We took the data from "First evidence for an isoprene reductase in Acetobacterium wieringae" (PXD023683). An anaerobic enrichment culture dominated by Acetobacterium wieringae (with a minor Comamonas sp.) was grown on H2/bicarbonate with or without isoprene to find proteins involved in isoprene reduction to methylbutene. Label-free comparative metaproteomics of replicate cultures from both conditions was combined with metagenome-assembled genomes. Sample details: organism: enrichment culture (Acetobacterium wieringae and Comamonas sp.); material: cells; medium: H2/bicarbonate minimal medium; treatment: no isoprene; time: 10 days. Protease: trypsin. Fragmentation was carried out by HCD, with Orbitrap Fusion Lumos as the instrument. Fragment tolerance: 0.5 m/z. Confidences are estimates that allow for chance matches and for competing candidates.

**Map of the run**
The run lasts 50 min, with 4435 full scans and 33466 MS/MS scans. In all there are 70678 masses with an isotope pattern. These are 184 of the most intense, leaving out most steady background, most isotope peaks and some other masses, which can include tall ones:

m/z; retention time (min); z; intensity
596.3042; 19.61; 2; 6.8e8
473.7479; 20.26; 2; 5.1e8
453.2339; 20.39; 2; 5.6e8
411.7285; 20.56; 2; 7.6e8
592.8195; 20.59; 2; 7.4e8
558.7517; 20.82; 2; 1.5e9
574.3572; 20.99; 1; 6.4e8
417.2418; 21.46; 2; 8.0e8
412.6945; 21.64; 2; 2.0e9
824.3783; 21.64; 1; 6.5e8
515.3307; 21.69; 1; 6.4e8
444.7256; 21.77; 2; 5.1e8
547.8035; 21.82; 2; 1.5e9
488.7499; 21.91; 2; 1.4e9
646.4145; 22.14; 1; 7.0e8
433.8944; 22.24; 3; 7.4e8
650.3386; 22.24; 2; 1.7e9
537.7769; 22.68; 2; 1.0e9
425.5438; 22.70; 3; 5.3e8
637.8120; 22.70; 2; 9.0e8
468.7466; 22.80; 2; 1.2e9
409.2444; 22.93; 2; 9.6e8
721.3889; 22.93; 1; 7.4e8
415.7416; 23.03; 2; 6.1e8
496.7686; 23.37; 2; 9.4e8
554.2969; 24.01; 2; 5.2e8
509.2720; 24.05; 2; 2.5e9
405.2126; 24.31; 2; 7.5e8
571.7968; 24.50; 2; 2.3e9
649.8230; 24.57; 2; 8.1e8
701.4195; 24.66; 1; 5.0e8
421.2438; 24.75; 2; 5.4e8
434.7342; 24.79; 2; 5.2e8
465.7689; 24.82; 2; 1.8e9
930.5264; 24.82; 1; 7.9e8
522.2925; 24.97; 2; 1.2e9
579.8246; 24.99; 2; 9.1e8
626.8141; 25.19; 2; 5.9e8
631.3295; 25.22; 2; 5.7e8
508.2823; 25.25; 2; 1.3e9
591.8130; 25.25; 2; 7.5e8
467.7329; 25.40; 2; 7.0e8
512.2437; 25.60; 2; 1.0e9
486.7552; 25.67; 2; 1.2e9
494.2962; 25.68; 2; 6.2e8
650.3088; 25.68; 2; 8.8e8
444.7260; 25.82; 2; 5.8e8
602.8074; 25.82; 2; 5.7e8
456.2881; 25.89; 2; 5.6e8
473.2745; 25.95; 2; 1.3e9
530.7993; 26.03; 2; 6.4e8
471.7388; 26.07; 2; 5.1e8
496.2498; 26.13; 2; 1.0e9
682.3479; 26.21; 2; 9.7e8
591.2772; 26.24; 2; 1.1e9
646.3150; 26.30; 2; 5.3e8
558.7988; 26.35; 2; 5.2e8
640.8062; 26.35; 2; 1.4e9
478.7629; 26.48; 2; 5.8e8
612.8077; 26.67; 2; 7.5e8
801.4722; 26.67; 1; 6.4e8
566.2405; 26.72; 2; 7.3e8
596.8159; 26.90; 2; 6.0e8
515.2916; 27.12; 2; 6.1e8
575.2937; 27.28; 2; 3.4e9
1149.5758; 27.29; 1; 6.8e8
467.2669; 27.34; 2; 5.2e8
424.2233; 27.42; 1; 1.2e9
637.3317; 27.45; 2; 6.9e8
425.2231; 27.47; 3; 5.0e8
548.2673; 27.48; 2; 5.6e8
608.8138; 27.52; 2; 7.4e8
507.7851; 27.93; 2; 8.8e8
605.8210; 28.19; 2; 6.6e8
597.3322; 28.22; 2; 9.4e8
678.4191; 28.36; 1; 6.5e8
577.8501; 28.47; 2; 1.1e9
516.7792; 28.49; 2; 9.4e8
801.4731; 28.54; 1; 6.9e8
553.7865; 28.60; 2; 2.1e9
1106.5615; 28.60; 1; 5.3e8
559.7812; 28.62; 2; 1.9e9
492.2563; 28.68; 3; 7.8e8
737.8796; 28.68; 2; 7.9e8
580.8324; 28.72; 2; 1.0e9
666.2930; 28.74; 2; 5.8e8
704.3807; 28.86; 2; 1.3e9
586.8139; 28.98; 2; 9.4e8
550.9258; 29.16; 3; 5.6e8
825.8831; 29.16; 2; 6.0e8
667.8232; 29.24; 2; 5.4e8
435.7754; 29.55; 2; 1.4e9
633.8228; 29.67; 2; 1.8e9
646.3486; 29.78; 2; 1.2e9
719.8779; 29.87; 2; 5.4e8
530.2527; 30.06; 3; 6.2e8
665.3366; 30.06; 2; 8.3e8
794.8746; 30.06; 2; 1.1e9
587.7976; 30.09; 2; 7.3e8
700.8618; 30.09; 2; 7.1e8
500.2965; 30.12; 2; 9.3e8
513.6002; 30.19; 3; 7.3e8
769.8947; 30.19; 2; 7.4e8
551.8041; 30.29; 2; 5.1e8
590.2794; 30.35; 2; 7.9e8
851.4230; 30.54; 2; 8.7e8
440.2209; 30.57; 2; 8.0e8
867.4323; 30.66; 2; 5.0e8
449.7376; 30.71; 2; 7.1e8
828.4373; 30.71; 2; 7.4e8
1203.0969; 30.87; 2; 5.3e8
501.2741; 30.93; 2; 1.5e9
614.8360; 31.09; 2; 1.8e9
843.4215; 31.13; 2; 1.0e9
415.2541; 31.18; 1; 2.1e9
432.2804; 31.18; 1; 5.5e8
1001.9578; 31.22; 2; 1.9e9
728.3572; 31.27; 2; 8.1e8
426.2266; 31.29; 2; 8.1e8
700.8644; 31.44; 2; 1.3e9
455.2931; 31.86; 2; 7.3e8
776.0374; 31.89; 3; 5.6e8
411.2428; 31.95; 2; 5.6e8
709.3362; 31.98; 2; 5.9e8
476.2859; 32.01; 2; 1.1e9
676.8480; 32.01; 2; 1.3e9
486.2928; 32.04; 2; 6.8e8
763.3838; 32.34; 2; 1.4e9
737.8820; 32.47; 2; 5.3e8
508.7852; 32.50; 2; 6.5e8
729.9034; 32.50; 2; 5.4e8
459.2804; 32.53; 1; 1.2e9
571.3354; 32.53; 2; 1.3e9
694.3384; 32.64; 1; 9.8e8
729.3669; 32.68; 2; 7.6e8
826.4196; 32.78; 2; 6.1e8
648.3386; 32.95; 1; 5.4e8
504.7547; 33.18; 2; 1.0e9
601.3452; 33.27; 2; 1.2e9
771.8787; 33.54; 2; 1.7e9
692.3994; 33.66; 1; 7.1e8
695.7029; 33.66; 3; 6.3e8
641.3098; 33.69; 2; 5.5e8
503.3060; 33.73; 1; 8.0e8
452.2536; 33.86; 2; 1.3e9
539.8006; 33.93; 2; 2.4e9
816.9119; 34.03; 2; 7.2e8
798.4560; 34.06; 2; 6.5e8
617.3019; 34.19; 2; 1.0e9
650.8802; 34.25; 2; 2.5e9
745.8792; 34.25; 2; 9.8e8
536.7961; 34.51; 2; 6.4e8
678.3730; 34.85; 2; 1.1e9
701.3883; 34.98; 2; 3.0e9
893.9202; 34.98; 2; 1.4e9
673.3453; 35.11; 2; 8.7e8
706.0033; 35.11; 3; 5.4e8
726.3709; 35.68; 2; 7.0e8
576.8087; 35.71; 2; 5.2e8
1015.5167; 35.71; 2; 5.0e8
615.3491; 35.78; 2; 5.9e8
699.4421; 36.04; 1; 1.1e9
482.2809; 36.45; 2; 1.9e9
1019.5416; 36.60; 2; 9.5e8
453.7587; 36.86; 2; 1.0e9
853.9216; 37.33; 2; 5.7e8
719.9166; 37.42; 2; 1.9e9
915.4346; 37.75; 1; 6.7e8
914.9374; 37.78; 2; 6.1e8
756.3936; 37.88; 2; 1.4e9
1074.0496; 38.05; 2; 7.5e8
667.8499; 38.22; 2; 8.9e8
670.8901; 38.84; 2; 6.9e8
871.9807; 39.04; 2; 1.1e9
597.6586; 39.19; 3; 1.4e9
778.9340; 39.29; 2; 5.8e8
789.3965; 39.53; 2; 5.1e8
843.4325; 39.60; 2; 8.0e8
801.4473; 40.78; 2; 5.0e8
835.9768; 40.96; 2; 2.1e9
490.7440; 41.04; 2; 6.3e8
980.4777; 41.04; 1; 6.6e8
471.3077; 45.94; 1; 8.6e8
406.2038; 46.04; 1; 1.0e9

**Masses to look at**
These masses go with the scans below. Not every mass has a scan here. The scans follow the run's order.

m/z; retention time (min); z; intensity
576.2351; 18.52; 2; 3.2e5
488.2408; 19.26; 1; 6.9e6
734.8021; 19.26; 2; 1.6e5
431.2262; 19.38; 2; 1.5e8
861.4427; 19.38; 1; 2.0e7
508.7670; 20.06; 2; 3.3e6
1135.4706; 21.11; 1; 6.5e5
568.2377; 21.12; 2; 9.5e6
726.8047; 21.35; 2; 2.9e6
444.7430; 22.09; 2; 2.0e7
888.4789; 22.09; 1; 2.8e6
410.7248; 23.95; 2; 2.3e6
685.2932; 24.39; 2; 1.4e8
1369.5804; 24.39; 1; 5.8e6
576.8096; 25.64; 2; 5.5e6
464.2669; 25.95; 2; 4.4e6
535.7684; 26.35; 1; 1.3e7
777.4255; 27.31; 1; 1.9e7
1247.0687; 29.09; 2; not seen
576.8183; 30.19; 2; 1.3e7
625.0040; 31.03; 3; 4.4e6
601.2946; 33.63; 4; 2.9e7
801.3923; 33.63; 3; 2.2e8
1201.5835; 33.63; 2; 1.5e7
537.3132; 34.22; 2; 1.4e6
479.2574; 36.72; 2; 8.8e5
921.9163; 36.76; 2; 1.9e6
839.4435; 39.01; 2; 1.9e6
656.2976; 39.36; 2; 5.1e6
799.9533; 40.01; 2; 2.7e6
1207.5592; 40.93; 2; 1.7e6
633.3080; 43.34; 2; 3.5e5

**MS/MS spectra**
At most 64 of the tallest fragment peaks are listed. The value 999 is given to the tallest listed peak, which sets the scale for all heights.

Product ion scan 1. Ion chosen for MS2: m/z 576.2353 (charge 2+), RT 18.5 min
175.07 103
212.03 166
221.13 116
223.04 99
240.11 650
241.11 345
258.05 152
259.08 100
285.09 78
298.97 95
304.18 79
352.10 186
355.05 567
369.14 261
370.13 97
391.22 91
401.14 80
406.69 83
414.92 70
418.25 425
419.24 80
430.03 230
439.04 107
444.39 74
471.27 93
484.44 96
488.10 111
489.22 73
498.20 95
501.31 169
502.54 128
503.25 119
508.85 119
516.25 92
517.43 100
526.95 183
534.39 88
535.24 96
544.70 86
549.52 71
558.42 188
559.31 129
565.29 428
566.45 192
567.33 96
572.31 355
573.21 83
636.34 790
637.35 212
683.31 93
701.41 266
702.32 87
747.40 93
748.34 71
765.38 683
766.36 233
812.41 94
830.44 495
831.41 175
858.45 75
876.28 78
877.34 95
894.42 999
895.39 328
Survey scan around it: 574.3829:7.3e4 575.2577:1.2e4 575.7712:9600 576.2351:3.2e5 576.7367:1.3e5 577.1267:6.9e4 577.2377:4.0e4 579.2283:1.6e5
Peptide: EQEEAM[+15.9949]NER (99%)
Ions assigned: [(175.07, "y1"), (240.11, "b2-H2O"), (258.05, "b2"), (304.18, "y2"), (369.14, "b3-H2O"), (418.25, "y3"), (419.24, "y3 M+1"), (498.20, "b4-H2O"), (516.25, "b4"), (565.29, "y4"), (566.45, "y4 M+1"), (636.34, "y5"), (637.35, "y5 M+1"), (747.40, "y6-H2O"), (765.38, "y6"), (766.36, "y6 M+1"), (830.44, "b7-H2O"), (831.41, "b7-H2O M+1"), (876.28, "y7-H2O"), (877.34, "y7-NH3"), (894.42, "y7"), (895.39, "y7 M+1")]

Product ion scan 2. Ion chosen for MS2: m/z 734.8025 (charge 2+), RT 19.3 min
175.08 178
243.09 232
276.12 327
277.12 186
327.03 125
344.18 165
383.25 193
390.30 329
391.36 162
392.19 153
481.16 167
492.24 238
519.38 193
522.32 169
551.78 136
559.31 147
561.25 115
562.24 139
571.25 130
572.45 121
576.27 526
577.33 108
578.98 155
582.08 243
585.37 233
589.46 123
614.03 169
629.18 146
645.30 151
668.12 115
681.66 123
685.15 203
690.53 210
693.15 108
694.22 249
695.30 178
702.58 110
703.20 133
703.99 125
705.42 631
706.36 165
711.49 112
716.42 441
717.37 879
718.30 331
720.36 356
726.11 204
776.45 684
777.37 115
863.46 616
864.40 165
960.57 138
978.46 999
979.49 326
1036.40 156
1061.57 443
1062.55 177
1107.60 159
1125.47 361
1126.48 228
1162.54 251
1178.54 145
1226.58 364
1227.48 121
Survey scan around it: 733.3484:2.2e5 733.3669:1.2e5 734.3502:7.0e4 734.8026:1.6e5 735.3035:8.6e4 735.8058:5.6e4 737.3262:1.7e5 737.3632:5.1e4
Peptide: GGQTM[+15.9949]DSAEGESQR (99%)
Ions assigned: [(175.08, "y1"), (243.09, "b3"), (344.18, "b4"), (390.30, "y3"), (519.38, "y4"), (559.31, "y5-NH3"), (576.27, "y5"), (577.33, "y5 M+1"), (614.03, "y11(2+)"), (705.42, "y6"), (726.11, "precursor-H2O(2+)"), (776.45, "y7"), (777.37, "y7 M+1"), (863.46, "y8"), (864.40, "y8 M+1"), (978.46, "y9"), (979.49, "y9 M+1"), (1125.47, "y10"), (1126.48, "y10 M+1"), (1226.58, "y11"), (1227.48, "y11 M+1")]

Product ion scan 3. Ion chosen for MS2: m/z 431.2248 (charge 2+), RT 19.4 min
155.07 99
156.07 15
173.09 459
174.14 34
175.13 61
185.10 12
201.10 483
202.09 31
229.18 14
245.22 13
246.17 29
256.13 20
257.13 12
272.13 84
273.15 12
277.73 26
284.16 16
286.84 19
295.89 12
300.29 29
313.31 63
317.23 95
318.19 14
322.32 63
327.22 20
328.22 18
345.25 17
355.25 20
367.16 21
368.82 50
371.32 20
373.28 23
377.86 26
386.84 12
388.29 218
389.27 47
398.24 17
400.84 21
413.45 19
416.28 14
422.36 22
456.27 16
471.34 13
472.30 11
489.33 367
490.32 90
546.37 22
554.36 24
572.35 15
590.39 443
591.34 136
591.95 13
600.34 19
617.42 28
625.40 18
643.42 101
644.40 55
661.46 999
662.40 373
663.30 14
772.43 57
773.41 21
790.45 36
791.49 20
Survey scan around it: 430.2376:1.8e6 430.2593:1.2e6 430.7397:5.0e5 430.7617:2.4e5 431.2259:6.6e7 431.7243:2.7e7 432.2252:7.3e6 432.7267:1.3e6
Peptide: AEATTAAAR (99%)
Ions assigned: [(173.09, "a2"), (175.13, "y1"), (201.10, "b2"), (246.17, "y2"), (272.13, "b3"), (300.29, "y3-NH3"), (317.23, "y3"), (373.28, "b4"), (388.29, "y4"), (389.27, "y4 M+1"), (422.36, "precursor-H2O(2+)"), (489.33, "y5"), (490.32, "y5 M+1"), (590.39, "y6"), (591.34, "y6 M+1"), (643.42, "y7-H2O"), (661.46, "y7"), (662.40, "y7 M+1"), (772.43, "y8-H2O"), (790.45, "y8"), (791.49, "y8 M+1")]

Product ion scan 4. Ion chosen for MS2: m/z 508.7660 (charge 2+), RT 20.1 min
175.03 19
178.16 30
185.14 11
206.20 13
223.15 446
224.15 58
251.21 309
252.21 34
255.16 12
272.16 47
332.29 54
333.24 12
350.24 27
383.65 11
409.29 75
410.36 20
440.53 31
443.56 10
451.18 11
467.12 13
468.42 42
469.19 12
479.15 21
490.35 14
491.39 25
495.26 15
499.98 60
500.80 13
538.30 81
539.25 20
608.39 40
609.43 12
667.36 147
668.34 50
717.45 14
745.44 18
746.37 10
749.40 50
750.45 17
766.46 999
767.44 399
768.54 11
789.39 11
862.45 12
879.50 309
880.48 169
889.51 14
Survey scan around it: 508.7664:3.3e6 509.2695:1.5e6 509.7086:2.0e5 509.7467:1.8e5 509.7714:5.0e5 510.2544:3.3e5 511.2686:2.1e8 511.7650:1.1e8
Peptide: HIVEEHPR (99%)
Ions assigned: [(223.15, "a2"), (251.21, "b2"), (272.16, "y2"), (332.29, "b3-H2O"), (350.24, "b3"), (409.29, "y3"), (410.36, "y3 M+1"), (440.53, "y7(2+)"), (479.15, "b4"), (499.98, "precursor-H2O(2+)"), (538.30, "y4"), (539.25, "y4 M+1"), (608.39, "b5"), (609.43, "b5 M+1"), (667.36, "y5"), (668.34, "y5 M+1"), (745.44, "b6"), (746.37, "b6 M+1"), (749.40, "y6-NH3"), (750.45, "y6-NH3 M+1"), (766.46, "y6"), (767.44, "y6 M+1"), (879.50, "y7"), (880.48, "y7 M+1")]

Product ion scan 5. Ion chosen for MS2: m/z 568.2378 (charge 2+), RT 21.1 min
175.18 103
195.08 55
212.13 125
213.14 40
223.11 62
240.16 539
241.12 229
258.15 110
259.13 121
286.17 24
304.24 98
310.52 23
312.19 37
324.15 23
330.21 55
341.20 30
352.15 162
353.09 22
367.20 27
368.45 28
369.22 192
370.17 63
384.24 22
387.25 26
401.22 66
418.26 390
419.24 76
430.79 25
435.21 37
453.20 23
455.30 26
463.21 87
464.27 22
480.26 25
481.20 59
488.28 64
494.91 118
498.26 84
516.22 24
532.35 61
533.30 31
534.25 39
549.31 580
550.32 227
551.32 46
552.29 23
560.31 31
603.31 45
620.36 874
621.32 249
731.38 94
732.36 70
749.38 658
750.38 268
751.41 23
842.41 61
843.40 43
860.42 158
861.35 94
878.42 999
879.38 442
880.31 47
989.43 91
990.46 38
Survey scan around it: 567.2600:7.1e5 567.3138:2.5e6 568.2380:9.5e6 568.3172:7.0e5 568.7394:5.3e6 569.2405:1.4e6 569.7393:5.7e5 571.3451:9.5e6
Relative to scan 1, this peptide measures about 16.00 Da lighter. The peaks in common include that scan's b2, b4, y1, y2 and y3. Shifted by that mass: scan 1's y4 to 549.31, y5 to 620.36, y6 to 749.38, y7 to 878.42.
Peptide: EQEEAMNER (99%)
Ions assigned: [(175.18, "y1"), (240.16, "b2-H2O"), (258.15, "b2"), (286.17, "y2-H2O"), (304.24, "y2"), (369.22, "b3-H2O"), (387.25, "b3"), (401.22, "y3-NH3"), (418.26, "y3"), (419.24, "y3 M+1"), (488.28, "a4"), (494.91, "y8-H2O(2+)"), (498.26, "b4-H2O"), (516.22, "b4"), (532.35, "y4-NH3"), (549.31, "y4"), (550.32, "y4 M+1"), (603.31, "y5-NH3"), (620.36, "y5"), (621.32, "y5 M+1"), (731.38, "y6-H2O"), (749.38, "y6"), (750.38, "y6 M+1"), (860.42, "y7-H2O"), (878.42, "y7"), (879.38, "y7 M+1"), (989.43, "y8-NH3"), (990.46, "y8-NH3 M+1")]

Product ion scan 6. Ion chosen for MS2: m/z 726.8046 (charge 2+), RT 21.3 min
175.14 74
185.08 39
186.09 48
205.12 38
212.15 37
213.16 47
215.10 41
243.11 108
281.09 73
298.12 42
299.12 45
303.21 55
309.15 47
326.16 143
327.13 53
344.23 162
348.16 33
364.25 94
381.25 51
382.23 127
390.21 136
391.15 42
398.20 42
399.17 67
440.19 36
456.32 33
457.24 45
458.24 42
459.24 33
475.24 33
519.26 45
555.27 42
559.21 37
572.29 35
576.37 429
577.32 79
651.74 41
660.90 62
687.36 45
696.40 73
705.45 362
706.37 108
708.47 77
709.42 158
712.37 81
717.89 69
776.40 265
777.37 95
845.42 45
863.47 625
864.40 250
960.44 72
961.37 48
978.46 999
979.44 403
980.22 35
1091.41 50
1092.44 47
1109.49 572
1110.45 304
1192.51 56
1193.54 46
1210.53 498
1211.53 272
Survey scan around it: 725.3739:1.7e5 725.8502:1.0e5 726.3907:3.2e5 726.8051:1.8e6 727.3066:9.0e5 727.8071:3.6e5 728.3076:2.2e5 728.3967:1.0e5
Compared with scan 2, this peptide measures about 16.00 Da lighter. Recurring here: scan 2's y1, y3, y4, y5, y6, y7, y8 and y9. Moved by the same mass: scan 2's y10 to 1109.49, y11 to 1210.53.
Peptide: GGQTMDSAEGESQR (99%)
Ions assigned: [(175.14, "y1"), (215.10, "a3"), (243.11, "b3"), (303.21, "y2"), (326.16, "b4-H2O"), (344.23, "b4"), (390.21, "y3"), (391.15, "y3 M+1"), (457.24, "b5-H2O"), (475.24, "b5"), (519.26, "y4"), (555.27, "y10(2+)"), (559.21, "y5-NH3"), (572.29, "b6-H2O"), (576.37, "y5"), (577.32, "y5 M+1"), (687.36, "y6-H2O"), (705.45, "y6"), (706.37, "y6 M+1"), (717.89, "precursor-H2O(2+)"), (776.40, "y7"), (777.37, "y7 M+1"), (845.42, "y8-H2O"), (863.47, "y8"), (864.40, "y8 M+1"), (960.44, "y9-H2O"), (978.46, "y9"), (979.44, "y9 M+1"), (1091.41, "y10-H2O"), (1109.49, "y10"), (1110.45, "y10 M+1"), (1192.51, "y11-H2O"), (1210.53, "y11"), (1211.53, "y11 M+1")]

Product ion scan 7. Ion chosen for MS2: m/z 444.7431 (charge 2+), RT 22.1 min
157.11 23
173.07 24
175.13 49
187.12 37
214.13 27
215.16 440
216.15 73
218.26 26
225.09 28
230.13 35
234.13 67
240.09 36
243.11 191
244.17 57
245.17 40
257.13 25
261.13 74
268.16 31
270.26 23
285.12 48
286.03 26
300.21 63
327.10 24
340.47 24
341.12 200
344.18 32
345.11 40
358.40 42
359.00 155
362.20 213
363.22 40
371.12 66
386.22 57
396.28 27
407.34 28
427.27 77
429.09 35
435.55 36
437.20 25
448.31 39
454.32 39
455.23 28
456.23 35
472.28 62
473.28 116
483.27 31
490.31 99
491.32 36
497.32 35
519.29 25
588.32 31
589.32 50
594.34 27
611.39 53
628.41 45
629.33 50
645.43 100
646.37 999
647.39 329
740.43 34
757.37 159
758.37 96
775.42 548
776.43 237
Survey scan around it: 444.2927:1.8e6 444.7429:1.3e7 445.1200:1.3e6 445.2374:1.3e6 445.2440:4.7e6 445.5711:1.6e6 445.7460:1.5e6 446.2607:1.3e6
Peptide: IEGVQTNK (99%)
Ions assigned: [(215.16, "a2"), (225.09, "b2-H2O"), (243.11, "b2"), (261.13, "y2"), (300.21, "b3"), (344.18, "y3-H2O"), (362.20, "y3"), (363.22, "y3 M+1"), (472.28, "y4-H2O"), (473.28, "y4-NH3"), (490.31, "y4"), (491.32, "y4 M+1"), (589.32, "y5"), (611.39, "b6-NH3"), (629.33, "y6-NH3"), (646.37, "y6"), (647.39, "y6 M+1"), (757.37, "y7-H2O"), (775.42, "y7"), (776.43, "y7 M+1")]

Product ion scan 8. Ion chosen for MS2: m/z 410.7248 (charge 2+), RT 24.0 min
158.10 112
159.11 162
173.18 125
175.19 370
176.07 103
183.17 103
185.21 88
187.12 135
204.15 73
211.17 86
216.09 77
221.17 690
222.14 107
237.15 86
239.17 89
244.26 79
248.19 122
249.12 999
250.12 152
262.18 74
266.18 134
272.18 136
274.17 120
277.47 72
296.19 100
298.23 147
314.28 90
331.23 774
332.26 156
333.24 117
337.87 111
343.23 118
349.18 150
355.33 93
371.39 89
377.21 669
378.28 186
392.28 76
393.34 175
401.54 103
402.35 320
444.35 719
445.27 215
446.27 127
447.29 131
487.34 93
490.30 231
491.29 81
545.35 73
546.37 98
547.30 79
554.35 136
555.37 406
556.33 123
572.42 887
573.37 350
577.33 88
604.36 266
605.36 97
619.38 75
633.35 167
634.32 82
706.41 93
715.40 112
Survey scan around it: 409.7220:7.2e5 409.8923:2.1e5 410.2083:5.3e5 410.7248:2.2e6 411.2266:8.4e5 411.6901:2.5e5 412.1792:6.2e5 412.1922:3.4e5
Peptide: [-17.0265]-QHQIGVR (99%)
Ions assigned: [(158.10, "y1-NH3"), (175.19, "y1"), (221.17, "a2"), (249.12, "b2"), (274.17, "y2"), (331.23, "y3"), (349.18, "a3"), (355.33, "y6(2+)"), (377.21, "b3"), (378.28, "b3 M+1"), (444.35, "y4"), (445.27, "y4 M+1"), (490.30, "b4"), (491.29, "b4 M+1"), (547.30, "b5"), (555.37, "y5-NH3"), (556.33, "y5-NH3 M+1"), (572.42, "y5"), (573.37, "y5 M+1")]

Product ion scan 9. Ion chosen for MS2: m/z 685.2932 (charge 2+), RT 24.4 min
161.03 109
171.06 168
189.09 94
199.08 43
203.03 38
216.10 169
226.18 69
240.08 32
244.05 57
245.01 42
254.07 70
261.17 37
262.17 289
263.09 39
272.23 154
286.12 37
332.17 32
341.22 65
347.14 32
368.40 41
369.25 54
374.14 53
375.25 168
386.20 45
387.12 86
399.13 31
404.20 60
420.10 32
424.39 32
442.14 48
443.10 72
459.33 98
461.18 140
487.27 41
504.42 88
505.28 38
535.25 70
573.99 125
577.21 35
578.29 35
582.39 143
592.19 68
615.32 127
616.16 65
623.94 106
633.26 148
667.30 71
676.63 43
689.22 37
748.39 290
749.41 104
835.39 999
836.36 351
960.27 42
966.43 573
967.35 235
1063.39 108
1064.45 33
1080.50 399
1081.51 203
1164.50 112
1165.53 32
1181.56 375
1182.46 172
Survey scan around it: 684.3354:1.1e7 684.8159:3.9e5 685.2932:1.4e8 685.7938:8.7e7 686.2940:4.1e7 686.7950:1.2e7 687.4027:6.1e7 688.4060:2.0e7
Peptide: STTNMSDEEIDK (99%)
Ions assigned: [(161.03, "a2"), (171.06, "b2-H2O"), (189.09, "b2"), (262.17, "y2 or a3"), (272.23, "b3-H2O"), (375.25, "y3"), (386.20, "b4-H2O"), (387.12, "b4-NH3"), (404.20, "b4"), (487.27, "y4-NH3"), (504.42, "y4"), (505.28, "y4 M+1"), (535.25, "b5"), (582.39, "y10-H2O(2+)"), (615.32, "y5-H2O"), (616.16, "y5-H2O M+1"), (633.26, "y5"), (748.39, "y6"), (749.41, "y6 M+1"), (835.39, "y7"), (836.36, "y7 M+1"), (966.43, "y8"), (967.35, "y8 M+1"), (1063.39, "y9-NH3"), (1064.45, "y9-NH3 M+1"), (1080.50, "y9"), (1081.51, "y9 M+1"), (1164.50, "y10-NH3"), (1165.53, "y10-NH3 M+1"), (1181.56, "y10"), (1182.46, "y10 M+1")]

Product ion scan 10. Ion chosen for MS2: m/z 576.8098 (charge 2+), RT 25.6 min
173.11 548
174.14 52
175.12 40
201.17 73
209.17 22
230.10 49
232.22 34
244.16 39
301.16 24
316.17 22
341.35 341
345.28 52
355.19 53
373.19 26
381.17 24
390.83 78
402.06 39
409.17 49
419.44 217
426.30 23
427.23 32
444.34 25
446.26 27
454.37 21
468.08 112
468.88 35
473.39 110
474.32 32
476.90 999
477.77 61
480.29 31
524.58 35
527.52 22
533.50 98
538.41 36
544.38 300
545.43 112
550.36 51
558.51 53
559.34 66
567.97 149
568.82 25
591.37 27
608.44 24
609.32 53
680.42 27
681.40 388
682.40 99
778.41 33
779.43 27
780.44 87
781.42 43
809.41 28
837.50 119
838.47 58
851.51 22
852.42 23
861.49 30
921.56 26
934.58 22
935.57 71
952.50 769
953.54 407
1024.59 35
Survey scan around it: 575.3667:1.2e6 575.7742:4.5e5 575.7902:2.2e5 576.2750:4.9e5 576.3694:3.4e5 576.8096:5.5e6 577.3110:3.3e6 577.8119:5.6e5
Peptide: SIN[+0.9840]GVHAQLGR (99%)
Ions assigned: [(173.11, "a2"), (175.12, "y1"), (201.17, "b2"), (232.22, "y2"), (316.17, "b3"), (341.35, "y6(2+)"), (355.19, "b4-H2O"), (373.19, "b4"), (419.44, "y8(2+)"), (473.39, "y4"), (474.32, "y4 M+1"), (476.90, "y9(2+)"), (533.50, "y10(2+)"), (544.38, "y5"), (545.43, "y5 M+1"), (567.97, "precursor-H2O(2+)"), (591.37, "b6-H2O"), (609.32, "b6"), (680.42, "b7"), (681.40, "y6"), (682.40, "y6 M+1"), (780.44, "y7"), (781.42, "y7 M+1"), (837.50, "y8"), (838.47, "y8 M+1"), (921.56, "b9"), (935.57, "y9-NH3"), (952.50, "y9"), (953.54, "y9 M+1")]

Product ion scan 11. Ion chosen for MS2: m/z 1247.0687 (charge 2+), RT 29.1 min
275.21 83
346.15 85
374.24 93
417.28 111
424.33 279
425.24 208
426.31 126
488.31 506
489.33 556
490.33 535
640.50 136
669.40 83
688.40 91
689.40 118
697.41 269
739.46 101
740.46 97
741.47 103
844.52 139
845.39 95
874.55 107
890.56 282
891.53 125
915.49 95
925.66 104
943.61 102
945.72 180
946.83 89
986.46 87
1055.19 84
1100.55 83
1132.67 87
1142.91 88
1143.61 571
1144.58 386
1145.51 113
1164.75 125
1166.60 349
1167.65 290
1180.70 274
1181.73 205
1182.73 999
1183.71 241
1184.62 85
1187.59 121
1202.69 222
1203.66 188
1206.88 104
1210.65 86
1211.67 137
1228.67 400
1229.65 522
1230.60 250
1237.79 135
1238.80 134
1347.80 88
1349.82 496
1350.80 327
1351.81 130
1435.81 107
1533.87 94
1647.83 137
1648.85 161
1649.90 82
Peptide: SEEALSEVNADNEETGQTDVVAGK at M+1 (75%); or something unlisted (25%)
Ions assigned: [(275.21, "y3"), (346.15, "b3"), (374.24, "y4"), (417.28, "b4"), (689.40, "y7"), (874.55, "y9"), (1237.79, "precursor-H2O(2+)"), (1347.80, "y13"), (1533.87, "y15"), (1647.83, "y16"), (1648.85, "y16 M+1")]

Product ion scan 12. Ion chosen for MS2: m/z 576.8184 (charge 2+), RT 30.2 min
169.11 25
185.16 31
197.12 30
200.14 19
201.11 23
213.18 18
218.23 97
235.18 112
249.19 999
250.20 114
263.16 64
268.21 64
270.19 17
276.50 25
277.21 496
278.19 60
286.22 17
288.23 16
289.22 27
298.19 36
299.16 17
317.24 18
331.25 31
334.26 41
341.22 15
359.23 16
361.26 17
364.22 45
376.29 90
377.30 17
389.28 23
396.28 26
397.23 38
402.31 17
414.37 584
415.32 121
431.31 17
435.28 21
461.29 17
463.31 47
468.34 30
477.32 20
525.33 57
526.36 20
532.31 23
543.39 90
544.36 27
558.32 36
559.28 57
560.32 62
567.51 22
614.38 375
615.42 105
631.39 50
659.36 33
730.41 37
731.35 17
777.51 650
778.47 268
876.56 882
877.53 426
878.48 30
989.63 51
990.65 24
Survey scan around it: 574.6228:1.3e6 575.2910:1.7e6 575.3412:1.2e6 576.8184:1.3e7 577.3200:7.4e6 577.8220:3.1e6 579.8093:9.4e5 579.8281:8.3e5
Peptide: YIVYAEPVAK (99%)
Ions assigned: [(201.11, "y2-NH3"), (218.23, "y2"), (249.19, "a2"), (277.21, "b2"), (376.29, "b3"), (377.30, "b3 M+1"), (389.28, "y7(2+)"), (396.28, "y4-H2O"), (397.23, "y4-NH3"), (414.37, "y4"), (415.32, "y4 M+1"), (525.33, "y5-H2O"), (543.39, "y5"), (544.36, "y5 M+1"), (614.38, "y6"), (615.42, "y6 M+1"), (777.51, "y7"), (778.47, "y7 M+1"), (876.56, "y8"), (877.53, "y8 M+1"), (989.63, "y9"), (990.65, "y9 M+1")]

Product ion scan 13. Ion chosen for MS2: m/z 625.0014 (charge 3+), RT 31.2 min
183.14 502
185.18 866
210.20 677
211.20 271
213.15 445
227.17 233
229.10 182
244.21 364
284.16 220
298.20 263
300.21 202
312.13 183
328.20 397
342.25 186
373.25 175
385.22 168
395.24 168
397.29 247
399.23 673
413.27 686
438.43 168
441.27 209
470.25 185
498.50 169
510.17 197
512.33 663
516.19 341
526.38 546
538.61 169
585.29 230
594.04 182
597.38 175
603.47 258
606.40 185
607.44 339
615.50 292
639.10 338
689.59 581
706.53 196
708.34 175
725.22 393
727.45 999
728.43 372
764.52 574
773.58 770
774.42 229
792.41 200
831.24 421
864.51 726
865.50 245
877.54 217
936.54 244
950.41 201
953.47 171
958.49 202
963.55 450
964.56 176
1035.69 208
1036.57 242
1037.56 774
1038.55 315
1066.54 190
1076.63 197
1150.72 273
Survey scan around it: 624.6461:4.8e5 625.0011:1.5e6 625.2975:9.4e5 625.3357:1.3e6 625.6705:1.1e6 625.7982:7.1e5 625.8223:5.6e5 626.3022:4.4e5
Peptide: LVDPATAEIVHPNNLNR (99%)
Ions assigned: [(185.18, "a2"), (213.15, "b2"), (300.21, "a3"), (328.20, "b3"), (385.22, "y3-NH3"), (397.29, "a4"), (399.23, "b8(2+)"), (516.19, "y4 or y14(3+)"), (597.38, "b6"), (603.47, "y10(2+)"), (639.10, "y11(2+)"), (689.59, "y12(2+)"), (725.22, "y13(2+)"), (727.45, "y6"), (728.43, "y6 M+1"), (773.58, "y14(2+)"), (831.24, "y15(2+)"), (864.51, "y7"), (865.50, "y7 M+1"), (963.55, "y8"), (964.56, "y8 M+1"), (1076.63, "y9")]

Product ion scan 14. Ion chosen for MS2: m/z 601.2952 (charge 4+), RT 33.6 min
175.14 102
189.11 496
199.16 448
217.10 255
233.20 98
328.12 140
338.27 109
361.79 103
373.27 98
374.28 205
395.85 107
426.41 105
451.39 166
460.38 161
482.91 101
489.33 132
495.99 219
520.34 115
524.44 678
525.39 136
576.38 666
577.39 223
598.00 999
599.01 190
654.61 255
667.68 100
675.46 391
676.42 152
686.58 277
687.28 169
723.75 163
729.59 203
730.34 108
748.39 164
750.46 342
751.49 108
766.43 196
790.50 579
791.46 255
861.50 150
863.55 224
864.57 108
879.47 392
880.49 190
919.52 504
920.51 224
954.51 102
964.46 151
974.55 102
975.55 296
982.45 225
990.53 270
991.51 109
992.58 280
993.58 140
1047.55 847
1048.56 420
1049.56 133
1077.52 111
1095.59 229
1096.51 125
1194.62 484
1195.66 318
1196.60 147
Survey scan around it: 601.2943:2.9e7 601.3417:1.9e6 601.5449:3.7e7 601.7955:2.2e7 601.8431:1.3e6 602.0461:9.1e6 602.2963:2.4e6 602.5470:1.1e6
Peptide: DTEGGAGHGSLIIFGAEDVSDAKR (99%)
Ions assigned: [(175.14, "y1"), (189.11, "a2"), (199.16, "b2-H2O"), (217.10, "b2"), (328.12, "b3-H2O"), (338.27, "y6(2+)"), (374.28, "y3"), (395.85, "y7(2+)"), (460.38, "y8(2+) or b5"), (489.33, "y4"), (495.99, "y9(2+)"), (524.44, "y10(2+)"), (576.38, "y5"), (577.39, "y5 M+1"), (598.00, "y11(2+)"), (654.61, "y12(2+)"), (667.68, "y20(3+)"), (675.46, "y6"), (676.42, "y6 M+1"), (790.50, "y7"), (791.46, "y7 M+1"), (919.52, "y8"), (920.51, "y8 M+1"), (954.51, "a11"), (964.46, "b11-H2O"), (982.45, "b11"), (990.53, "y9"), (991.51, "y9 M+1"), (1047.55, "y10"), (1048.56, "y10 M+1"), (1077.52, "b12-H2O"), (1095.59, "b12"), (1096.51, "b12 M+1"), (1194.62, "y11"), (1195.66, "y11 M+1")]

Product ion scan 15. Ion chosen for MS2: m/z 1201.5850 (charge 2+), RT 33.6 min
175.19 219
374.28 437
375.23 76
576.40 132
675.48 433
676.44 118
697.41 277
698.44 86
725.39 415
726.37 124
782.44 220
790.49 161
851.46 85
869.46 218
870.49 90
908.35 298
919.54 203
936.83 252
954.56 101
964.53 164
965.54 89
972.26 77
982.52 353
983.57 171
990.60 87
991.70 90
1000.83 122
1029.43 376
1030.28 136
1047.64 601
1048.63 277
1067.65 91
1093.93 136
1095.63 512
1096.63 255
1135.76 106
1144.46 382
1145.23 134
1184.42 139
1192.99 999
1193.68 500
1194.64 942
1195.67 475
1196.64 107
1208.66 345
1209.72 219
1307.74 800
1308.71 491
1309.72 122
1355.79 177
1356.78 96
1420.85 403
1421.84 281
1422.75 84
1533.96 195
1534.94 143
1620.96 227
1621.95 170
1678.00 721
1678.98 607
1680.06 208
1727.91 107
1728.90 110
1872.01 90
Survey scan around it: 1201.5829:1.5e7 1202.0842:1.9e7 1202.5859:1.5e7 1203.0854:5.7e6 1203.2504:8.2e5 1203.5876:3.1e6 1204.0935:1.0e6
The same neutral mass as scan 14, in a different charge state and at about the same time. The peaks in common include that scan's y3, y5, y6, y7, y8, y9, y10 and y11.
Peptide: DTEGGAGHGSLIIFGAEDVSDAKR (99%)
Ions assigned: [(175.19, "y1"), (374.28, "y3"), (576.40, "y5"), (675.48, "y6"), (676.44, "y6 M+1"), (697.41, "a8"), (725.39, "b8"), (726.37, "b8 M+1"), (782.44, "b9"), (790.49, "y7"), (851.46, "b10-H2O"), (869.46, "b10"), (870.49, "b10 M+1"), (908.35, "y17(2+)"), (919.54, "y8"), (936.83, "y18(2+)"), (954.56, "a11"), (964.53, "b11-H2O"), (965.54, "b11-H2O M+1"), (972.26, "y19(2+)"), (982.52, "b11"), (983.57, "b11 M+1"), (990.60, "y9"), (991.70, "y20-H2O(2+)"), (1000.83, "y20(2+)"), (1029.43, "y21(2+)"), (1047.64, "y10"), (1048.63, "y10 M+1"), (1067.65, "a12"), (1093.93, "y22(2+)"), (1095.63, "b12"), (1096.63, "b12 M+1"), (1144.46, "y23(2+)"), (1192.99, "precursor-H2O(2+)"), (1194.64, "y11"), (1195.67, "y11 M+1"), (1208.66, "b13"), (1209.72, "b13 M+1"), (1307.74, "y12"), (1308.71, "y12 M+1"), (1355.79, "b14"), (1356.78, "b14 M+1"), (1420.85, "y13"), (1421.84, "y13 M+1"), (1533.96, "y14"), (1534.94, "y14 M+1"), (1620.96, "y15"), (1621.95, "y15 M+1"), (1678.00, "y16"), (1678.98, "y16 M+1"), (1727.91, "b18"), (1728.90, "b18 M+1"), (1872.01, "y18")]

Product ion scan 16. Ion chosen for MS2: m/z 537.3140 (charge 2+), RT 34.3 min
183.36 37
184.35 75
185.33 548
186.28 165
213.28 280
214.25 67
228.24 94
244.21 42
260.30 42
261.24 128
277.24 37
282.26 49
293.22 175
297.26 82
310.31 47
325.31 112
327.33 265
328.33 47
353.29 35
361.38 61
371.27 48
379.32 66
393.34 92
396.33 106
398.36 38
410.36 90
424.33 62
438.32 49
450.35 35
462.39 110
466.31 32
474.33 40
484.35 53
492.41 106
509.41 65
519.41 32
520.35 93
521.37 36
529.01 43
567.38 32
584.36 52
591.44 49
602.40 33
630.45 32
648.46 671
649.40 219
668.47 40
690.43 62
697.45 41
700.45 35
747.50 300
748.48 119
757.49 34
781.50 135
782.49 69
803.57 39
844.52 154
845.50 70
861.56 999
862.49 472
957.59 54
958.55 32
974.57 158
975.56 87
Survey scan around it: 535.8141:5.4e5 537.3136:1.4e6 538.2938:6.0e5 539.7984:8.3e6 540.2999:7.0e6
Peptide: VLNVGETTIK (99%)
Ions assigned: [(185.33, "a2"), (213.28, "b2"), (260.30, "y2"), (310.31, "b3-NH3"), (327.33, "b3"), (361.38, "y3"), (398.36, "a4"), (462.39, "y4"), (466.31, "b5-NH3"), (591.44, "y5"), (630.45, "y6-H2O"), (648.46, "y6"), (649.40, "y6 M+1"), (747.50, "y7"), (748.48, "y7 M+1"), (844.52, "y8-NH3"), (845.50, "y8-NH3 M+1"), (861.56, "y8"), (862.49, "y8 M+1"), (957.59, "y9-NH3"), (958.55, "y9-NH3 M+1"), (974.57, "y9"), (975.56, "y9 M+1")]

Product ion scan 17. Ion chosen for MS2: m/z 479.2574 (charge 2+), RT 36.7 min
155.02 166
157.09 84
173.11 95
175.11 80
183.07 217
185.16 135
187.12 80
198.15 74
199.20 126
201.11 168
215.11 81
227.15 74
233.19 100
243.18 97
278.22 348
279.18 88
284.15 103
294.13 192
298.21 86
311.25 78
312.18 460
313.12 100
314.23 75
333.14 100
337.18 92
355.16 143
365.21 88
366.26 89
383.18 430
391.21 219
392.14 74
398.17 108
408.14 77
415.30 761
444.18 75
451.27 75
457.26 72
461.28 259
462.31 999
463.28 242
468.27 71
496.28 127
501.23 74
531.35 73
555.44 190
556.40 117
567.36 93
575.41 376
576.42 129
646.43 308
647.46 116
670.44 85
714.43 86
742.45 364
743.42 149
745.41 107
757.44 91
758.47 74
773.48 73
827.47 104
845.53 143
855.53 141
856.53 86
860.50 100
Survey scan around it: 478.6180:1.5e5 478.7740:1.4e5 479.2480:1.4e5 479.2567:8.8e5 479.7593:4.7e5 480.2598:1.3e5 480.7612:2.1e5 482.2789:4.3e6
Peptide: [-17.0265]-QAEAIALMK (99%)
Ions assigned: [(155.02, "a2"), (183.07, "b2"), (278.22, "y2"), (284.15, "a3"), (294.13, "b3-H2O"), (312.18, "b3"), (355.16, "a4"), (365.21, "b4-H2O"), (366.26, "b4-NH3"), (383.18, "b4"), (391.21, "y3"), (392.14, "y3 M+1"), (462.31, "y4"), (463.28, "y4 M+1"), (468.27, "a5"), (496.28, "b5"), (567.36, "b6"), (575.41, "y5"), (576.42, "y5 M+1"), (646.43, "y6"), (647.46, "y6 M+1"), (757.44, "y7-H2O")]

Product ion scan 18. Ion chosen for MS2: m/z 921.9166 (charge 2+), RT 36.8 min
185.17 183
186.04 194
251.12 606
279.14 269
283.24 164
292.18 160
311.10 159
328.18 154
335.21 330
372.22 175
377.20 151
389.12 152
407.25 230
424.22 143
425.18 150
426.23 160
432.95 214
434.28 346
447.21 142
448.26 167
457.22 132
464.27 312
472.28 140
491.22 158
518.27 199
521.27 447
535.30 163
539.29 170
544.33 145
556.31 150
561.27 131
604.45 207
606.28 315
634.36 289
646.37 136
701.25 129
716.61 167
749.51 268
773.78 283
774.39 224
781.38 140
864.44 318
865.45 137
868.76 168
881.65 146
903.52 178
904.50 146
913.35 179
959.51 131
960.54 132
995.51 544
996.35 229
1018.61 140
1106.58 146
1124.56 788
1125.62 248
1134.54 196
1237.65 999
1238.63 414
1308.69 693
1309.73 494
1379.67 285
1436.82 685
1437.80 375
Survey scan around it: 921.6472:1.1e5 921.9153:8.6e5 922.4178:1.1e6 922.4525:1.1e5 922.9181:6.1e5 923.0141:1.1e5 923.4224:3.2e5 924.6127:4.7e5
Peptide: DYQGAALEMDDLSVGMK (99%)
Ions assigned: [(251.12, "a2"), (279.14, "b2"), (335.21, "y3"), (389.12, "b3-H2O"), (407.25, "b3"), (432.95, "y8(2+)"), (434.28, "y4"), (447.21, "b4-NH3"), (464.27, "b4"), (518.27, "b5-NH3"), (521.27, "y5"), (535.30, "b5"), (606.28, "b6"), (634.36, "y6"), (749.51, "y7"), (864.44, "y8"), (865.45, "y8 M+1"), (995.51, "y9"), (996.35, "y9 M+1"), (1106.58, "y10-H2O"), (1124.56, "y10"), (1125.62, "y10 M+1"), (1237.65, "y11"), (1238.63, "y11 M+1"), (1308.69, "y12"), (1309.73, "y12 M+1"), (1379.67, "y13"), (1436.82, "y14"), (1437.80, "y14 M+1")]

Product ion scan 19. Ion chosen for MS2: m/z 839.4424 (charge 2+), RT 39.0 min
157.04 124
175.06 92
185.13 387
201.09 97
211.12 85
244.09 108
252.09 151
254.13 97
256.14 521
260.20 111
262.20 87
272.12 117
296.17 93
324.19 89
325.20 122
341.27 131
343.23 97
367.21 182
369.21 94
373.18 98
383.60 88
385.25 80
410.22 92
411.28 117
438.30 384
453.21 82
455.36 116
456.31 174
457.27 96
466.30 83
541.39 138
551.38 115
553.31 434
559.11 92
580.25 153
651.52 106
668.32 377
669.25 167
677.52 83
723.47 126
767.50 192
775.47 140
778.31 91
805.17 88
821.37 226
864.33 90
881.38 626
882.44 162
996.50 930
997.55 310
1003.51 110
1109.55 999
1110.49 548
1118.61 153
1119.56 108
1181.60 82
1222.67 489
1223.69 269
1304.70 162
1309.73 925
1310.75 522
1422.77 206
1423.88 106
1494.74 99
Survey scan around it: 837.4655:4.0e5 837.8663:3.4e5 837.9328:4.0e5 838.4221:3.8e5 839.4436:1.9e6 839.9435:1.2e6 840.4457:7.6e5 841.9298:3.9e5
Peptide: LAALSLLDNVDYQSR (99%)
Ions assigned: [(157.04, "y1-H2O or a2"), (175.06, "y1"), (185.13, "b2"), (244.09, "y2-H2O"), (256.14, "b3"), (262.20, "y2"), (341.27, "a4"), (369.21, "b4"), (373.18, "y3-NH3"), (438.30, "b5-H2O"), (456.31, "b5"), (541.39, "a6"), (551.38, "b6-H2O"), (553.31, "y4"), (668.32, "y5"), (669.25, "y5 M+1"), (767.50, "y6"), (881.38, "y7"), (882.44, "y7 M+1"), (996.50, "y8"), (997.55, "y8 M+1"), (1109.55, "y9"), (1110.49, "y9 M+1"), (1222.67, "y10"), (1223.69, "y10 M+1"), (1309.73, "y11"), (1310.75, "y11 M+1"), (1422.77, "y12"), (1423.88, "y12 M+1")]

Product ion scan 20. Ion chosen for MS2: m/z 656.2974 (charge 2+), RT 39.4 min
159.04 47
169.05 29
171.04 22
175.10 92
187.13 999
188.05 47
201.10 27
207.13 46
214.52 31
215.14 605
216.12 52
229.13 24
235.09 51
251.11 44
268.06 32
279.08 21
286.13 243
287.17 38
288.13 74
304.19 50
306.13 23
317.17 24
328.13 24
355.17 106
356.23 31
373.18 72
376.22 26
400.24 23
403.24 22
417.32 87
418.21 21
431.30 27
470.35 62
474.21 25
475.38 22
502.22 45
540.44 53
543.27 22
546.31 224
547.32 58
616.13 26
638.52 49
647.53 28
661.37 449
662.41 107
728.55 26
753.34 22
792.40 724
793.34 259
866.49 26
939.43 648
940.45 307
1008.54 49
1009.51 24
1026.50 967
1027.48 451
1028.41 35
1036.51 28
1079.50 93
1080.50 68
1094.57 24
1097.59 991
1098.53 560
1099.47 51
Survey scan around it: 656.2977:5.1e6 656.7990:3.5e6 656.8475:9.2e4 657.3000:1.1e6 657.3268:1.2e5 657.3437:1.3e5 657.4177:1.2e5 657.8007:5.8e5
Peptide: DVASFMDELER (99%)
Ions assigned: [(175.10, "y1"), (187.13, "a2"), (215.14, "b2"), (286.13, "b3"), (304.19, "y2"), (355.17, "b4-H2O"), (356.23, "b4-H2O M+1"), (373.18, "b4"), (400.24, "y3-NH3"), (417.32, "y3"), (418.21, "y3 M+1"), (470.35, "y7(2+)"), (502.22, "b5-H2O"), (546.31, "y4"), (547.32, "y4 M+1"), (661.37, "y5"), (662.41, "y5 M+1"), (792.40, "y6"), (793.34, "y6 M+1"), (939.43, "y7"), (940.45, "y7 M+1"), (1026.50, "y8"), (1027.48, "y8 M+1"), (1079.50, "y9-H2O"), (1097.59, "y9"), (1098.53, "y9 M+1")]

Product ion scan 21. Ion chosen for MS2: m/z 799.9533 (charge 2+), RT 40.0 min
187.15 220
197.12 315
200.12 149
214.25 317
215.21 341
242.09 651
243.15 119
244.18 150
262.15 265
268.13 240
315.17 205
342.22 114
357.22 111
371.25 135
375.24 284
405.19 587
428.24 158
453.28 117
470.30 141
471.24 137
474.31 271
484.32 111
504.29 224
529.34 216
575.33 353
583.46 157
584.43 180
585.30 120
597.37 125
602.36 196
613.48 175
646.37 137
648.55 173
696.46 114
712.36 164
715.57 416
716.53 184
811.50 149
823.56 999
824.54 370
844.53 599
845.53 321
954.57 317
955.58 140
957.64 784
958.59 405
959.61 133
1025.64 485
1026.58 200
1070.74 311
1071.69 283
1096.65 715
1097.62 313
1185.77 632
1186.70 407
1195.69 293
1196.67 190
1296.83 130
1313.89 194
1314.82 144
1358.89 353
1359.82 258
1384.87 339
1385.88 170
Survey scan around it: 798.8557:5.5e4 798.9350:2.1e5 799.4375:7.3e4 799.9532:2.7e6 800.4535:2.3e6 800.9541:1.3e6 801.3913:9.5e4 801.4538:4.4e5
Peptide: LTAQDLLELQVIDK (99%)
Ions assigned: [(187.15, "a2"), (197.12, "b2-H2O"), (215.21, "b2"), (244.18, "y2-H2O"), (262.15, "y2"), (357.22, "y3-H2O"), (375.24, "y3"), (474.31, "y4"), (529.34, "b5"), (584.43, "y5-H2O or y10-H2O(2+)"), (602.36, "y5"), (648.55, "y11-H2O(2+)"), (715.57, "y6"), (716.53, "y6 M+1"), (844.53, "y7"), (845.53, "y7 M+1"), (957.64, "y8"), (958.59, "y8 M+1"), (1070.74, "y9"), (1185.77, "y10"), (1186.70, "y10 M+1"), (1296.83, "y11-NH3"), (1313.89, "y11"), (1314.82, "y11 M+1"), (1384.87, "y12"), (1385.88, "y12 M+1")]

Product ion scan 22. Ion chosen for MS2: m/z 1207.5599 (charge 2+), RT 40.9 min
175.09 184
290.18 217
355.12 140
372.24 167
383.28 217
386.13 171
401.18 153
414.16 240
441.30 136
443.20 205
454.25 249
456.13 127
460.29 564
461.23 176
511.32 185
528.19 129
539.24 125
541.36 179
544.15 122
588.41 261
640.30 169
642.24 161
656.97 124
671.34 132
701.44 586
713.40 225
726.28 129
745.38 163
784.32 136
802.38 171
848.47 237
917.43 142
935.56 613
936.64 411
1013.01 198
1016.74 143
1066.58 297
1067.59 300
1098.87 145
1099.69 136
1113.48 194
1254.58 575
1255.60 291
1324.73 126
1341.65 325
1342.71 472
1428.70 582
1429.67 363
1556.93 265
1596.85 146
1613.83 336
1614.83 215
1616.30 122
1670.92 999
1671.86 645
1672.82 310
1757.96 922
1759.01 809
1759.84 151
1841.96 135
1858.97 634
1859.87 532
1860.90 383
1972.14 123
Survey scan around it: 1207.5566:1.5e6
Peptide: AANEGLTSGGQSSGMMSFLQGLDR (99%)
Ions assigned: [(175.09, "y1"), (290.18, "y2"), (386.13, "b4"), (443.20, "b5"), (460.29, "y4"), (461.23, "y4 M+1"), (539.24, "b6-NH3"), (588.41, "y5"), (640.30, "b7-NH3"), (671.34, "y12(2+)"), (701.44, "y6"), (726.28, "b8-H2O"), (784.32, "b9-NH3"), (848.47, "y7"), (935.56, "y8"), (936.64, "y8 M+1"), (1066.58, "y9"), (1254.58, "y11"), (1255.60, "y11 M+1"), (1324.73, "y12-NH3"), (1341.65, "y12"), (1428.70, "y13"), (1429.67, "y13 M+1"), (1556.93, "y14"), (1596.85, "y15-NH3"), (1613.83, "y15"), (1614.83, "y15 M+1"), (1670.92, "y16"), (1671.86, "y16 M+1"), (1757.96, "y17"), (1759.01, "y17 M+1"), (1841.96, "y18-NH3"), (1858.97, "y18"), (1859.87, "y18 M+1"), (1972.14, "y19")]

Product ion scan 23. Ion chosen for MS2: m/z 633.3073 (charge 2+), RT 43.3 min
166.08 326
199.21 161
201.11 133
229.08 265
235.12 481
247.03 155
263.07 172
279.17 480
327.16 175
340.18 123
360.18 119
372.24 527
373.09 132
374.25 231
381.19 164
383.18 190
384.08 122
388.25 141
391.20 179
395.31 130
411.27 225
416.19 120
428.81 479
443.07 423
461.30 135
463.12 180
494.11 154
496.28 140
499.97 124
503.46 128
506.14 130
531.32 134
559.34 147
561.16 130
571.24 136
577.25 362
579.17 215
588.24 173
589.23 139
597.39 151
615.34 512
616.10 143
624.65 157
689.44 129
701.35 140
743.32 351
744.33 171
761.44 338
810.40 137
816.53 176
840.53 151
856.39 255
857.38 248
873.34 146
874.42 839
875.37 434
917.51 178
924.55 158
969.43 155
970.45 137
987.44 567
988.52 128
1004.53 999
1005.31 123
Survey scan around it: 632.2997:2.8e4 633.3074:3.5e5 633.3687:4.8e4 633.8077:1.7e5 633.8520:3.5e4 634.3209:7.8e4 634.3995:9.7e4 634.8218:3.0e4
Peptide: ADM[+15.9949]ENPSLLLF (99%)
Ions assigned: [(166.08, "y1"), (279.17, "y2"), (374.25, "y3-H2O"), (463.12, "b4"), (577.25, "b5"), (689.44, "y6"), (743.32, "b7-H2O"), (744.33, "b7-H2O M+1"), (856.39, "b8-H2O"), (874.42, "b8"), (875.37, "b8 M+1"), (969.43, "b9-H2O"), (987.44, "b9"), (988.52, "b9 M+1")]

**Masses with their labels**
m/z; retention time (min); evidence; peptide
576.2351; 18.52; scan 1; EQEEAM[+15.9949]NER
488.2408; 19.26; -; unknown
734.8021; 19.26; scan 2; GGQTM[+15.9949]DSAEGESQR
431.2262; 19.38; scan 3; AEATTAAAR
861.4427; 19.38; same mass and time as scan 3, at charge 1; AEATTAAAR
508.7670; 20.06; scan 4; HIVEEHPR
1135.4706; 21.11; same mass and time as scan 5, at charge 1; EQEEAMNER
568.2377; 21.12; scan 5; EQEEAMNER
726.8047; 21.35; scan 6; GGQTMDSAEGESQR
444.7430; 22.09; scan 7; IEGVQTNK
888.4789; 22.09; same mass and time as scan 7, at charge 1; IEGVQTNK
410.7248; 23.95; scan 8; [-17.0265]-QHQIGVR
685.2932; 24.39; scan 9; STTNMSDEEIDK
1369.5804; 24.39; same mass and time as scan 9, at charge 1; STTNMSDEEIDK
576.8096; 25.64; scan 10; SIN[+0.9840]GVHAQLGR
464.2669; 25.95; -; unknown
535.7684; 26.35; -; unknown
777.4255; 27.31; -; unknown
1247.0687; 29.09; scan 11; SEEALSEVNADNEETGQTDVVAGK at M+1 (uncertain)
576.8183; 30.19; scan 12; YIVYAEPVAK
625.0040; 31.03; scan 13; LVDPATAEIVHPNNLNR
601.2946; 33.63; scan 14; DTEGGAGHGSLIIFGAEDVSDAKR
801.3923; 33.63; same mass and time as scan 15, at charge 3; DTEGGAGHGSLIIFGAEDVSDAKR
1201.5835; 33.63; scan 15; DTEGGAGHGSLIIFGAEDVSDAKR
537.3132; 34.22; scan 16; VLNVGETTIK
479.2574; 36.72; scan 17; [-17.0265]-QAEAIALMK
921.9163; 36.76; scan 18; DYQGAALEMDDLSVGMK
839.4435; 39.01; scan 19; LAALSLLDNVDYQSR
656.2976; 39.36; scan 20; DVASFMDELER
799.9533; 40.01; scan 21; LTAQDLLELQVIDK
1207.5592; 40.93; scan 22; AANEGLTSGGQSSGMMSFLQGLDR
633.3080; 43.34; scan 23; ADM[+15.9949]ENPSLLLF